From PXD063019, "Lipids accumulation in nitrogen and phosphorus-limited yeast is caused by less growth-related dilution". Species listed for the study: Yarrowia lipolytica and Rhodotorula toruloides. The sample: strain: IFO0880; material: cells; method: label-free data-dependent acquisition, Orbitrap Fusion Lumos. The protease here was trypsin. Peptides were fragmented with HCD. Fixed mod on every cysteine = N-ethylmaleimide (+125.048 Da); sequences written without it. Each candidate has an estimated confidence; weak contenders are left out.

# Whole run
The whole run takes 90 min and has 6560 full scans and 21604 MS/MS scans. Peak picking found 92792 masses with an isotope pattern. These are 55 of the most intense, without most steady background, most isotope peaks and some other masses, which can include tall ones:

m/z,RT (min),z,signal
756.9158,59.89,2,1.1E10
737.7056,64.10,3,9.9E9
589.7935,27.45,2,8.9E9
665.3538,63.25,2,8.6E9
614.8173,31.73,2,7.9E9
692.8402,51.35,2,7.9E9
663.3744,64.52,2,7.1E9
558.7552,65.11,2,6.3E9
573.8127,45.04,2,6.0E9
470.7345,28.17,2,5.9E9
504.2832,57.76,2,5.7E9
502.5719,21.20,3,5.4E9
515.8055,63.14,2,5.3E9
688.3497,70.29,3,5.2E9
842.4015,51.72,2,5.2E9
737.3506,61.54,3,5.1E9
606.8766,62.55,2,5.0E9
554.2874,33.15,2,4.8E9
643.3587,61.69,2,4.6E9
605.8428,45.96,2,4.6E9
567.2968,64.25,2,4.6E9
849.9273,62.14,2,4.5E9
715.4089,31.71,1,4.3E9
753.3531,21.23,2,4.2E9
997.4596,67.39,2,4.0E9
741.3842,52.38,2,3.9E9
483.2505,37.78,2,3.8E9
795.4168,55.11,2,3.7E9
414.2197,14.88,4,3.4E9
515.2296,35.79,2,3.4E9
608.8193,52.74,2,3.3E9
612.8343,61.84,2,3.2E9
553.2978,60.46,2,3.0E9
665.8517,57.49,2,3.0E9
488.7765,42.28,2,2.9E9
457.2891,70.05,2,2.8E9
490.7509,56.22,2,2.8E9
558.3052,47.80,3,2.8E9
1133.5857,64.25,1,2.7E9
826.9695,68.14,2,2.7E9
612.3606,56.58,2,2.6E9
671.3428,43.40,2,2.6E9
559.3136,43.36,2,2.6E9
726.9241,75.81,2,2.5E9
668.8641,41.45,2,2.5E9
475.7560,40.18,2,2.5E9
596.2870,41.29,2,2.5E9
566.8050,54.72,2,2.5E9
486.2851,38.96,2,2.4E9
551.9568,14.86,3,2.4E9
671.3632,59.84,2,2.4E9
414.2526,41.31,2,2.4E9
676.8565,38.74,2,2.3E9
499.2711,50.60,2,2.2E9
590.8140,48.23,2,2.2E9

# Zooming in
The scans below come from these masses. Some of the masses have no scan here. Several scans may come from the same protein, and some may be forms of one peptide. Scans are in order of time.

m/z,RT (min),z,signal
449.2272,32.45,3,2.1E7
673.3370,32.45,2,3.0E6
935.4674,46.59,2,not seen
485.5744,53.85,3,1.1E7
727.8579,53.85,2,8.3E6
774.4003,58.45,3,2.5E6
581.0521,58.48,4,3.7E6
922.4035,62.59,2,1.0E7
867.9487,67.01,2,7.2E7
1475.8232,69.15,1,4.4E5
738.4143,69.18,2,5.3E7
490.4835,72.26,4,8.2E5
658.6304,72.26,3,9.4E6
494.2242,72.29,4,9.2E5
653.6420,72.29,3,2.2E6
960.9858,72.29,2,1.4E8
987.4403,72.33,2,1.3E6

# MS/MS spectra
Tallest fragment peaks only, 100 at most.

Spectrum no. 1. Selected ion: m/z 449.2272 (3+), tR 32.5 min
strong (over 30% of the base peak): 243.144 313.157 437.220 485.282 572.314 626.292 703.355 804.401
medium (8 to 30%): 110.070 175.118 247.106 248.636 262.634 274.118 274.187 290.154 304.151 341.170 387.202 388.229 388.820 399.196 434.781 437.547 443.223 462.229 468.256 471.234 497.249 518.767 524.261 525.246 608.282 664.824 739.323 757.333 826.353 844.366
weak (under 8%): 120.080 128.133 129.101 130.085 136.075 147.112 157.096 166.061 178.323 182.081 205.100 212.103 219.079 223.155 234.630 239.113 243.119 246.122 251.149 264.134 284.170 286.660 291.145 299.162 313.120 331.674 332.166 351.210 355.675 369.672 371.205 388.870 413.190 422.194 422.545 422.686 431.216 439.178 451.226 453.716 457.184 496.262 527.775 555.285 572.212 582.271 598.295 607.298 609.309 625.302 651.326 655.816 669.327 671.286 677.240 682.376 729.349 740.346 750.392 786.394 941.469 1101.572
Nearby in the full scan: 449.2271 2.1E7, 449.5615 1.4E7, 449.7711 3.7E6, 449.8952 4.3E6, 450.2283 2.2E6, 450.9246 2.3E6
Annotated peaks: 110.070 is imm(H) | 136.075 is imm(Y) | 175.118 is y1 | 212.103 is int PN | 219.079 is int MS | 223.155 is int IH-CO | 234.630 is y4-NH3++ | 239.113 is int HT | 243.144 is y4++ | 251.149 is int IH | 262.634 is b4-H2O++ | 264.134 is a2 | 274.118 is b2-H2O | 274.187 is y2 | 286.660 is y5++ | 313.157 is b5-H2O++ | 371.205 is y3-NH3 | 387.202 is b3-H2O | 388.229 is y3 | 422.194 is b7-H2O++ | 422.686 is b7-NH3++ | 443.223 is precursor-H2O+++ | 457.184 is int HTMS | 462.229 is y8-H2O++ | 468.256 is y4-NH3 | 471.234 is y8++ | 485.282 is y4 | 518.767 is y9-H2O++ | 524.261 is b4-H2O | 525.246 is b4-NH3 | 527.775 is y9++ | 555.285 is y5-NH3 | 572.314 is y5 | 609.309 is y10++ | 625.302 is b5-H2O | 626.292 is b5-NH3 | 703.355 is y6 | 757.333 is b6-NH3 | 786.394 is y7-H2O | 804.401 is y7 | 844.366 is b7-NH3 | 941.469 is y8
Rank 1: QYIHTMSPNVR
How sure: secure
From: Endoribonuclease YSH1 (FGENESH: predicted gene_6.457, A0A0K3CD56)

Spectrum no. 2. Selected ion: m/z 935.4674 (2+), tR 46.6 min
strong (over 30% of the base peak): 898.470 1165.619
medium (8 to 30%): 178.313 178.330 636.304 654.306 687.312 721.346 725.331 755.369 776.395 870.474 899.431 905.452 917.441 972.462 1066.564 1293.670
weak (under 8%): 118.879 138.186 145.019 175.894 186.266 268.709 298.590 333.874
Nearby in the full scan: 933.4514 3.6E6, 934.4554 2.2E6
Annotated peaks: 654.306 is int PAVQEE | 776.395 is b15++ | 870.474 is a9 | 898.470 is b9 | 972.462 is y10 | 1066.564 is b11 | 1165.619 is b12 | 1293.670 is b13
Rank 1: RVAENGSALPAVQEEAASA
How sure: probable
From: Endoribonuclease YSH1 (FGENESH: predicted gene_6.457, A0A0K3CD56)

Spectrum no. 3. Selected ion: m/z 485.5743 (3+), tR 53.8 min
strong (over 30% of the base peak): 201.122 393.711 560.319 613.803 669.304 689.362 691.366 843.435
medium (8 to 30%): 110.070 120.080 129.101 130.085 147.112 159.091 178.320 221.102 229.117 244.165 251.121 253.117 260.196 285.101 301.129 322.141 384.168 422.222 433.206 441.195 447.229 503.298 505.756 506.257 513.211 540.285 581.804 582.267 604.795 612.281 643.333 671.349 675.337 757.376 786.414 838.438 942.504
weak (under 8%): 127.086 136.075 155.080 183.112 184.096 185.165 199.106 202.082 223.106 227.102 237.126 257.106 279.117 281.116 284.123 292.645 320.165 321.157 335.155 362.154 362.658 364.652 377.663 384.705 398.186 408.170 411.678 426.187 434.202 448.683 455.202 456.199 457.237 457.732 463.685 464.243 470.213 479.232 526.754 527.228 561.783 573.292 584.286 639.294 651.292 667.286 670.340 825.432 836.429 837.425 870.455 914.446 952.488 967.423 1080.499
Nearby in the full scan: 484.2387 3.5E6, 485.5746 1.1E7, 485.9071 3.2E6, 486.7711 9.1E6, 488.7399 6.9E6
Annotated peaks: 110.070 is imm(H) | 127.086 is int GP-CO | 129.101 is y1-H2O | 130.085 is y1-NH3 | 147.112 is y1 | 155.080 is int GP | 159.091 is imm(W) | 199.106 is int PE-CO | 201.122 is a2 | 227.102 is int PE | 229.117 is b2 | 257.106 is int M(ox)H-CO | 260.196 is y2 | 284.123 is int GPE | 285.101 is int M(ox)H | 301.129 is int GGW | 335.155 is b6++ | 384.168 is int M(ox)HV | 384.705 is y7-H2O++ | 393.711 is y7++ | 398.186 is int LM(ox)H | 422.222 is y8++ | 441.195 is int M(ox)HVG | 447.229 is y12+++ | 464.243 is precursor-CH4SO+++ | 503.298 is y4 | 513.211 is b4 | 527.228 is int PEGGW | 540.285 is y10++ | 560.319 is y5 | 581.804 is y11-CH4SO++ | 584.286 is a5 | 604.795 is y11-H2O++ | 612.281 is b5 | 613.803 is y11++ | 651.292 is b6-H2O | 669.304 is b6 | 670.340 is y12++ | 671.349 is y6-H2O | 689.362 is y6 | 786.414 is y7 | 825.432 is y8-H2O | 843.435 is y8 | 942.504 is y9
Rank 1: DLM(ox)HVGPEGGWIK
How sure: secure
From: ornithine aminotransferase (FGENESH: predicted gene_6.511, A0A0K3CFI5)

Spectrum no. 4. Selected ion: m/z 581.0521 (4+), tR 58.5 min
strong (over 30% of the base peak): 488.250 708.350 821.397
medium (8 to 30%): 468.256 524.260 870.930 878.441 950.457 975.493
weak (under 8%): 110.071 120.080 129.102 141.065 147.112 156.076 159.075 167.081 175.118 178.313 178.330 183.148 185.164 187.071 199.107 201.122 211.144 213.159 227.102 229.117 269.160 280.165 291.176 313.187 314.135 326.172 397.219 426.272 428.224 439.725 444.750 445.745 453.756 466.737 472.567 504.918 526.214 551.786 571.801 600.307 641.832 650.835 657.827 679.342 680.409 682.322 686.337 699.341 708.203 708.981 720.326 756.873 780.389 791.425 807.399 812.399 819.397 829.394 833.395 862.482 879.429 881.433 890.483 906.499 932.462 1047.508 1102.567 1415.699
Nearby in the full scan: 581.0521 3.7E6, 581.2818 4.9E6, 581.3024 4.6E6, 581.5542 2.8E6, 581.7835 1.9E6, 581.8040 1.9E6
Annotated peaks: 110.071 is imm(H) | 156.076 is y1 | 199.107 is b2 | 269.160 is y2 | 291.176 is y5++ | 313.187 is int LAQ | 314.135 is int DPT | 326.172 is int PEV | 397.219 is y3 | 426.272 is int LAQL | 444.750 is y8-H2O++ | 445.745 is b8++ | 453.756 is y8++ | 468.256 is y4 | 472.567 is b13+++ | 504.918 is b14+++ | 526.214 is int PDPTD | 551.786 is b10++ | 600.307 is b11++ | 641.832 is b12-H2O++ | 650.835 is b12++ | 680.409 is y6 | 699.341 is b13-H2O++ | 708.350 is b13++ | 756.873 is b14++ | 791.425 is b7 | 812.399 is b15-H2O++ | 821.397 is b15++ | 870.930 is b16++ | 890.483 is b8 | 906.499 is y8 | 1102.567 is b10 | 1415.699 is b13
Rank 1: TPTTRPHVPDPTDPEVLAQLH
How sure: secure
From: BY PROTMAP: gi|647396724|emb|CDR39189.1| RHTO0S04e02630g1_1 [Rhodosporidium toruloides] (FGENESH: predicted gene_9.251, A0A0K3CH50)

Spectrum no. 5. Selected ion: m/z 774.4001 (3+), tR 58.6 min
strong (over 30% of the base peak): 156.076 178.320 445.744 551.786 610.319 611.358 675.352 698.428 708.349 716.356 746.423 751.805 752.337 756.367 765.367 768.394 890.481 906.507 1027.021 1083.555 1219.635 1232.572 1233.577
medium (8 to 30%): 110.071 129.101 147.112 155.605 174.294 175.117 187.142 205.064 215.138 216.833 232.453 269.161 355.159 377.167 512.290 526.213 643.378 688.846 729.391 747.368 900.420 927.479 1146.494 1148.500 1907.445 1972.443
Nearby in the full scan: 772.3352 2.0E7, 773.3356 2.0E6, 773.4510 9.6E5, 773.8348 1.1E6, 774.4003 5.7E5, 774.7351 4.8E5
The same neutral mass as scan 4, at another charge and at about the same time. Recurring here: scan 4's b8, b8++, b10++, b13++, y1, y2 and y8.
Annotated peaks: 110.071 is imm(H) | 156.076 is y1 | 269.161 is y2 | 445.744 is b8++ | 526.213 is int PDPTD | 551.786 is b10++ | 610.319 is y11++ | 708.349 is b13++ | 716.356 is y13++ | 768.394 is precursor-H2O+++ | 890.481 is b8 | 906.507 is y8 | 927.479 is b17++ | 1027.021 is b19++ | 1083.555 is b20++ | 1219.635 is y11
Rank 1: TPTTRPHVPDPTDPEVLAQLH
How sure: probable
From: BY PROTMAP: gi|647396724|emb|CDR39189.1| RHTO0S04e02630g1_1 [Rhodosporidium toruloides] (FGENESH: predicted gene_9.251, A0A0K3CH50)

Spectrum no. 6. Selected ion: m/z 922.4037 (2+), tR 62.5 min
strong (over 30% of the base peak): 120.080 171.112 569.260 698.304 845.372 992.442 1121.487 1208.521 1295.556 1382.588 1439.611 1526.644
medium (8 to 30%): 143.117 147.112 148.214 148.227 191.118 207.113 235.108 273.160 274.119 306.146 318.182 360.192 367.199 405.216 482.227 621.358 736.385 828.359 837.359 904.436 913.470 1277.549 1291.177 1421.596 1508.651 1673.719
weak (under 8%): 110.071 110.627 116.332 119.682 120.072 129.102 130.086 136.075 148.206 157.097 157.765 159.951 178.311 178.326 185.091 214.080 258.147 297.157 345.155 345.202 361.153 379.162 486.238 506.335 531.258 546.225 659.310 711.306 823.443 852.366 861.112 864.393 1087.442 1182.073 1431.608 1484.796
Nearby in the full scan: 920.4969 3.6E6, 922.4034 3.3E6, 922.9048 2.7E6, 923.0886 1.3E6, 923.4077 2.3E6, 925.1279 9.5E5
Annotated peaks: 120.080 is imm(F) | 129.102 is y1-H2O | 130.086 is y1-NH3 | 136.075 is imm(Y) | 143.117 is a2 | 147.112 is y1 | 171.112 is b2 | 207.113 is int FS-CO | 235.108 is int FS | 306.146 is int AFS | 318.182 is b3 | 367.199 is y3 | 379.162 is int FSGS | 405.216 is b4 | 482.227 is y4 | 531.258 is b6-H2O | 569.260 is y5 | 698.304 is y6 | 711.306 is y13-H2O++ | 828.359 is y15-H2O++ | 837.359 is y15++ | 845.372 is y7 | 852.366 is b9 | 992.442 is y8 | 1121.487 is y9 | 1208.521 is y10 | 1277.549 is y11-H2O | 1295.556 is y11 | 1382.588 is y12 | 1421.596 is y13-H2O | 1439.611 is y13 | 1508.651 is y14-H2O | 1526.644 is y14 | 1673.719 is y15
Rank 1: VAFSGSSSEFFESDGYK
How sure: secure
From: ATP-binding cassette transporter (AAT19DRAFT_14463, A0A2T0ABQ6)

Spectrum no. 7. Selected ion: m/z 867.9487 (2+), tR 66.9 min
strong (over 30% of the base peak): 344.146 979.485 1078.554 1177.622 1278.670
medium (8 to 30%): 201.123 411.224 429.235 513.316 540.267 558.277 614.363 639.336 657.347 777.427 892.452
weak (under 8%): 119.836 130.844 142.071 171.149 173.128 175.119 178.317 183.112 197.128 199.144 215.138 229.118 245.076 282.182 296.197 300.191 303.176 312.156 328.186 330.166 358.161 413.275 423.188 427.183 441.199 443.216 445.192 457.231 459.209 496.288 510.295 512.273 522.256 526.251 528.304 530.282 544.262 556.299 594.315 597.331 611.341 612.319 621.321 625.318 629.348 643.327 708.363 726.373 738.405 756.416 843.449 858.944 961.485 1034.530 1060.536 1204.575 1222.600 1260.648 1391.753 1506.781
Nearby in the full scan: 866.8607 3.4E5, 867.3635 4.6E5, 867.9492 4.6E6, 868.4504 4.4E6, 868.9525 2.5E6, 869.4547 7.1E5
Annotated peaks: 171.149 is int VV-CO | 175.119 is y1 | 197.128 is int LT-H2O | 199.144 is int VV | 201.123 is a2 | 215.138 is int LT | 229.118 is b2 | 245.076 is int ED | 282.182 is int TVV-H2O | 300.191 is int TVV | 303.176 is y2 | 312.156 is int DLT-H2O | 330.166 is int DLT | 344.146 is b3 | 358.161 is int EDL | 413.275 is int LTVV | 429.235 is a4 | 457.231 is b4 | 459.209 is int EDLT | 496.288 is y4-NH3 | 513.316 is y4 | 530.282 is a5 | 540.267 is b5-H2O | 558.277 is b5 | 597.331 is y5-NH3 | 614.363 is y5 | 629.348 is a6 | 639.336 is b6-H2O | 657.347 is b6 | 738.405 is b7-H2O | 756.416 is b7 | 777.427 is y6 | 843.449 is b8 | 858.944 is precursor-H2O++ | 892.452 is y7 | 979.485 is y8 | 1060.536 is y9-H2O | 1078.554 is y9 | 1177.622 is y10 | 1204.575 is b11-H2O | 1260.648 is y11-H2O | 1278.670 is y11 | 1391.753 is y12 | 1506.781 is y13
Rank 1: VEDLTVVSDYTPLQR
How sure: secure
From: Endoribonuclease YSH1 (FGENESH: predicted gene_6.457, A0A0K3CD56)

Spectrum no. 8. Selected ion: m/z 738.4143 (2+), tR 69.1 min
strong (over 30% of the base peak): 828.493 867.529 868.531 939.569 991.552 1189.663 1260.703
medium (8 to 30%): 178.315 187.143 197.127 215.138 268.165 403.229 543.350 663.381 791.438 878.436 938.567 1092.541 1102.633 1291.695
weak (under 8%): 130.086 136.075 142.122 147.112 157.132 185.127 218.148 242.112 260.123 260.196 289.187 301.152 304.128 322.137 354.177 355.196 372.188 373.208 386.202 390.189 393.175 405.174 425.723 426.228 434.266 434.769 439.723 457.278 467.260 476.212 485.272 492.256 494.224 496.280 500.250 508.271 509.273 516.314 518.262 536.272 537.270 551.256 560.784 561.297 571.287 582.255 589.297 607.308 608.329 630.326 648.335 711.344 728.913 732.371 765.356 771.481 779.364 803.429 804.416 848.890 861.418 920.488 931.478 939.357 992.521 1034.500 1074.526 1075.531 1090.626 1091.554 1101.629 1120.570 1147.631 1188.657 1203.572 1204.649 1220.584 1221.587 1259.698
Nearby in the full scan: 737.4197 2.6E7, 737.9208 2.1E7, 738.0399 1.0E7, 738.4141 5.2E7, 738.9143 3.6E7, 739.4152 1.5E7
Annotated peaks: 136.075 is imm(Y) | 157.132 is a2 | 185.127 is b2 | 386.202 is b5 | 457.278 is y4-NH3 | 467.260 is b6-H2O | 485.272 is b6 | 496.280 is y9++ | 630.326 is b7-H2O | 648.335 is b7 | 828.493 is y8 | 931.478 is b10 | 991.552 is y9 | 1090.626 is y10 | 1147.631 is y11 | 1204.649 is y12 | 1291.695 is y13
Rank 1: ALSGGVYPVSAVLSR
How sure: secure
From: ornithine aminotransferase (FGENESH: predicted gene_6.511, A0A0K3CFI5)
Probable second peptide in the scan: LGEHNIDVLEGNEQFINAAK, 3+, precursor 737.71. Ions: 147.112 is y1 | 218.148 is y2 | 289.187 is y3 | 403.229 is y4 | 516.314 is y5 | 551.256 is b5 | 663.381 is y6 | 779.364 is b7 | 791.438 is y7 | 878.436 is b8 | 1220.584 is y11

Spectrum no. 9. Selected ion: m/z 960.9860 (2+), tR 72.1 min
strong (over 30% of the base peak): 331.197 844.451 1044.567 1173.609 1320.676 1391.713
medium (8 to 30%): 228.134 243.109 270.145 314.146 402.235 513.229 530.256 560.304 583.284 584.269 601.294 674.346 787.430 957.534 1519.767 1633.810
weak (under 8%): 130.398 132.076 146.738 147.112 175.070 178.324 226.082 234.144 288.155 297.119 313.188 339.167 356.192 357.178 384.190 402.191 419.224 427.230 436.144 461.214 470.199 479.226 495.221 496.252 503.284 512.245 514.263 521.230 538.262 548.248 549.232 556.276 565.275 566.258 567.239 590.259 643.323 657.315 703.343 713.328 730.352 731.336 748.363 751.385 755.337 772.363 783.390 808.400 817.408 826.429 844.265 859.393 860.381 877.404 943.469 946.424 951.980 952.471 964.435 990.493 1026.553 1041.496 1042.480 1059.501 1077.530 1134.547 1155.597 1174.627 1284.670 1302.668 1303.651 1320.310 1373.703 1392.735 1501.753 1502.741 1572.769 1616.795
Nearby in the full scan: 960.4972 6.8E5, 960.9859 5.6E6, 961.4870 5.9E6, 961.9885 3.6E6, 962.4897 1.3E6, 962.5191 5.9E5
Annotated peaks: 147.112 is y1 | 175.070 is b2 | 228.134 is int IN | 234.144 is y2 | 243.109 is int NQ | 270.145 is b3-H2O | 288.155 is b3 | 313.188 is y3-H2O | 314.146 is int NQA | 331.197 is y3 | 356.192 is int INQ | 357.178 is int TAPS | 384.190 is b4-H2O | 402.235 is y4 | 427.230 is int INQA | 461.214 is int NQAF | 503.284 is y5 | 512.245 is b5-H2O | 513.229 is b5-NH3 | 530.256 is b5 | 560.304 is y6 | 583.284 is b6-H2O | 584.269 is b6-NH3 | 601.294 is b6 | 657.315 is y7-NH3 | 674.346 is y7 | 730.352 is b7-H2O | 731.336 is b7-NH3 | 748.363 is b7 | 751.385 is y15-H2O++ | 787.430 is y8 | 808.400 is y16-H2O++ | 817.408 is y16++ | 844.451 is y9 | 859.393 is b8-H2O | 860.381 is b8-NH3 | 877.404 is b8 | 946.424 is b9-H2O | 951.980 is precursor-H2O++ | 952.471 is precursor-NH3++ | 957.534 is y10 | 964.435 is b9 | 1026.553 is y11-H2O | 1044.567 is y11 | 1059.501 is b10-H2O | 1077.530 is b10 | 1134.547 is b11 | 1155.597 is y12-H2O | 1173.609 is y12 | 1302.668 is y13-H2O | 1303.651 is y13-NH3 | 1320.676 is y13 | 1373.703 is y14-H2O | 1391.713 is y14 | 1572.769 is b16-H2O | 1616.795 is y16-NH3 | 1633.810 is y16
Rank 1: SSINQAFESLGLNGTAPSK
How sure: secure
From: ornithine aminotransferase (FGENESH: predicted gene_6.511, A0A0K3CFI5)

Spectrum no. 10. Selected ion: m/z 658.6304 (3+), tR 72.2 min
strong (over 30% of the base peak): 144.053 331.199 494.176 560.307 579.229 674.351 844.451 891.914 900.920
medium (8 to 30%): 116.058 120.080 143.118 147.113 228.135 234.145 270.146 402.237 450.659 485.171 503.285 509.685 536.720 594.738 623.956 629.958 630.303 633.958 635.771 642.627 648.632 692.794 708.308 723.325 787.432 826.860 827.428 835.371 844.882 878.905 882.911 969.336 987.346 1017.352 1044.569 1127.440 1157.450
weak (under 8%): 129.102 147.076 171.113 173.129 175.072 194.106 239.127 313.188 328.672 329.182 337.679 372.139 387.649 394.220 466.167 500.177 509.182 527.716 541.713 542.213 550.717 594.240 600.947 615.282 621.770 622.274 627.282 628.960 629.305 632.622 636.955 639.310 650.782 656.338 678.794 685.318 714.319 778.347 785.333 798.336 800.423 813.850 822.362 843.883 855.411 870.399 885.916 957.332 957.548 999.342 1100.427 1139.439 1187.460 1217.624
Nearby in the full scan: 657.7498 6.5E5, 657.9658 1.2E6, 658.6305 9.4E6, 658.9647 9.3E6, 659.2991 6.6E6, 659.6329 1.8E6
Relative to scan 9, this peptide measures about 52.91 Da heavier. Recurring here: scan 9's y4, y5, y6, y7, y8, y9, y10 and y11. Moved by the same mass, divided by the ion's charge: scan 9's b9 to 1017.352, b11 to 1187.460, y16++ to 843.883.
Annotated peaks: 120.080 is imm(F) | 129.102 is y1-H2O | 143.118 is int LG-CO | 147.076 is a2 | 147.113 is y1 | 171.113 is int LG | 175.072 is b2 | 228.135 is int IN | 234.145 is y2 | 270.146 is b3-H2O | 313.188 is y3-H2O | 328.672 is y7-H2O++ | 331.199 is y3 | 337.679 is y7++ | 394.220 is y8++ | 402.237 is y4 | 503.285 is y5 | 560.307 is y6 | 656.338 is y7-H2O | 674.351 is y7 | 678.794 is y13-NH3++ | 778.347 is y15-NH3++ | 787.432 is y8 | 827.428 is y9-NH3 | 843.883 is y16++ | 844.451 is y9 | 957.548 is y10 | 999.342 is b9-H2O | 1017.352 is b9 | 1044.569 is y11 | 1187.460 is b11
Rank 1: SSINQAFESLGLNGTAPSK + an iron(III) ion in place of three protons (+52.911 Da) (site open)
How sure: probable
From: ornithine aminotransferase (FGENESH: predicted gene_6.511, A0A0K3CFI5)

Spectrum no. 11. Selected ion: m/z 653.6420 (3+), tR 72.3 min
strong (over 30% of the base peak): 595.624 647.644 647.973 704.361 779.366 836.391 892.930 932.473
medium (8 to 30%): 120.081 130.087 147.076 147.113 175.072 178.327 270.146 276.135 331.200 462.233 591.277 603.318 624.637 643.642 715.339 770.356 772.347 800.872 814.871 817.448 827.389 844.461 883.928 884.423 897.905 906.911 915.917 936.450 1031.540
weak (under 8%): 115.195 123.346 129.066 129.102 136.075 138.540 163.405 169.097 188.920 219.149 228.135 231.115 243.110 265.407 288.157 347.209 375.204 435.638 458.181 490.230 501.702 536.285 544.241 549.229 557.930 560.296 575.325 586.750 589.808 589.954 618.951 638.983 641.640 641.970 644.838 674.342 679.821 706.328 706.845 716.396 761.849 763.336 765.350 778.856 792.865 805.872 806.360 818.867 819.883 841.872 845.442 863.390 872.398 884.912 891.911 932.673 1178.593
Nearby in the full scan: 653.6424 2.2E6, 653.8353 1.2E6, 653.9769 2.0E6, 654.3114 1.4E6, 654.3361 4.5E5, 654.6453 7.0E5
Relative to scan 9, this peptide measures about 37.95 Da heavier. Shared peaks include that scan's b2, b3, y1, y3, y6, y7 and y9. Moved by the same mass, divided by the ion's charge: scan 9's y16++ to 836.391.
Annotated peaks: 120.081 is imm(F) | 129.102 is y1-H2O | 130.087 is y1-NH3 | 147.076 is a2 | 147.113 is y1 | 169.097 is int AP | 175.072 is b2 | 228.135 is int IN | 243.110 is int NQ | 270.146 is b3-H2O | 288.157 is b3 | 331.200 is y3 | 557.930 is y16+++ | 560.296 is y6 | 595.624 is y17+++ | 624.637 is y18+++ | 647.644 is precursor-H2O+++ | 647.973 is precursor-NH3+++ | 674.342 is y7 | 679.821 is y13++ | 706.328 is y14-H2O++ | 715.339 is y14++ | 770.356 is y15-H2O++ | 779.366 is y15++ | 827.389 is y16-H2O++ | 836.391 is y16++ | 844.461 is y9 | 883.928 is y17-H2O++ | 884.423 is y17-NH3++ | 892.930 is y17++ | 936.450 is y18++
Rank 1: SSINQAFESLGLNGTAPSK plus a calcium ion in place of two protons (+37.947 Da), site not determined
How sure: probable
From: ornithine aminotransferase (FGENESH: predicted gene_6.511, A0A0K3CFI5)

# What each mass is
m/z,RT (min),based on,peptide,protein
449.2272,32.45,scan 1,QYIHTMSPNVR,Endoribonuclease YSH1 (A0A0K3CD56)
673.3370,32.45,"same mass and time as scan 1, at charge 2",QYIHTMSPNVR,Endoribonuclease YSH1 (A0A0K3CD56)
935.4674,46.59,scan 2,RVAENGSALPAVQEEAASA,Endoribonuclease YSH1 (A0A0K3CD56)
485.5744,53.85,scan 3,DLM(ox)HVGPEGGWIK,ornithine aminotransferase (A0A0K3CFI5)
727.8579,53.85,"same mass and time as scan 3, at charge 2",DLM(ox)HVGPEGGWIK,ornithine aminotransferase (A0A0K3CFI5)
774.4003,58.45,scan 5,TPTTRPHVPDPTDPEVLAQLH,BY PROTMAP: gi|647396724|emb|CDR39189.1| RHTO0S04e02630g1_1 [Rhodosporidium toruloides] (A0A0K3CH50)
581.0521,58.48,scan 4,TPTTRPHVPDPTDPEVLAQLH,BY PROTMAP: gi|647396724|emb|CDR39189.1| RHTO0S04e02630g1_1 [Rhodosporidium toruloides] (A0A0K3CH50)
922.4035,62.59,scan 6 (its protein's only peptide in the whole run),VAFSGSSSEFFESDGYK,ATP-binding cassette transporter (A0A2T0ABQ6) (rests on one peptide)
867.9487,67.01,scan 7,VEDLTVVSDYTPLQR,Endoribonuclease YSH1 (A0A0K3CD56)
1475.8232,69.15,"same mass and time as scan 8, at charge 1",ALSGGVYPVSAVLSR,ornithine aminotransferase (A0A0K3CFI5)
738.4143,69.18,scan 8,ALSGGVYPVSAVLSR,ornithine aminotransferase (A0A0K3CFI5)
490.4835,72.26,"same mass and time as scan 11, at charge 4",SSINQAFESLGLNGTAPSK with a calcium ion in place of two protons (+37.947 Da) (unlocalised),ornithine aminotransferase (A0A0K3CFI5)
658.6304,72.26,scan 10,SSINQAFESLGLNGTAPSK with an iron(III) ion in place of three protons (+52.911 Da) (unlocalised),ornithine aminotransferase (A0A0K3CFI5)
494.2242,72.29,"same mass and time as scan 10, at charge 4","SSINQAFESLGLNGTAPSK, carrying an iron(III) ion in place of three protons (+52.911 Da) at an undetermined site",ornithine aminotransferase (A0A0K3CFI5)
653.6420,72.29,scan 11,"SSINQAFESLGLNGTAPSK and a calcium ion in place of two protons (+37.947 Da), position not fixed by the fragments",ornithine aminotransferase (A0A0K3CFI5)
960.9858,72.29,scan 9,SSINQAFESLGLNGTAPSK,ornithine aminotransferase (A0A0K3CFI5)
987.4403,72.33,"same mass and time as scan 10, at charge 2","SSINQAFESLGLNGTAPSK and an iron(III) ion in place of three protons (+52.911 Da), position not fixed by the fragments",ornithine aminotransferase (A0A0K3CFI5)

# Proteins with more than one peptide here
- Scans 1, 2 and 7: 3 peptides of Endoribonuclease YSH1 (FGENESH: predicted gene_6.457, A0A0K3CD56). These scans cover residues 314-324, 784-798 and 839-857 of its 857 residues.
- Scans 3, 8, 9, 10 and 11: 3 peptides of ornithine aminotransferase (FGENESH: predicted gene_6.511, A0A0K3CFI5). These scans cover residues 10-28, 308-322 and 377-389 of its 485 residues.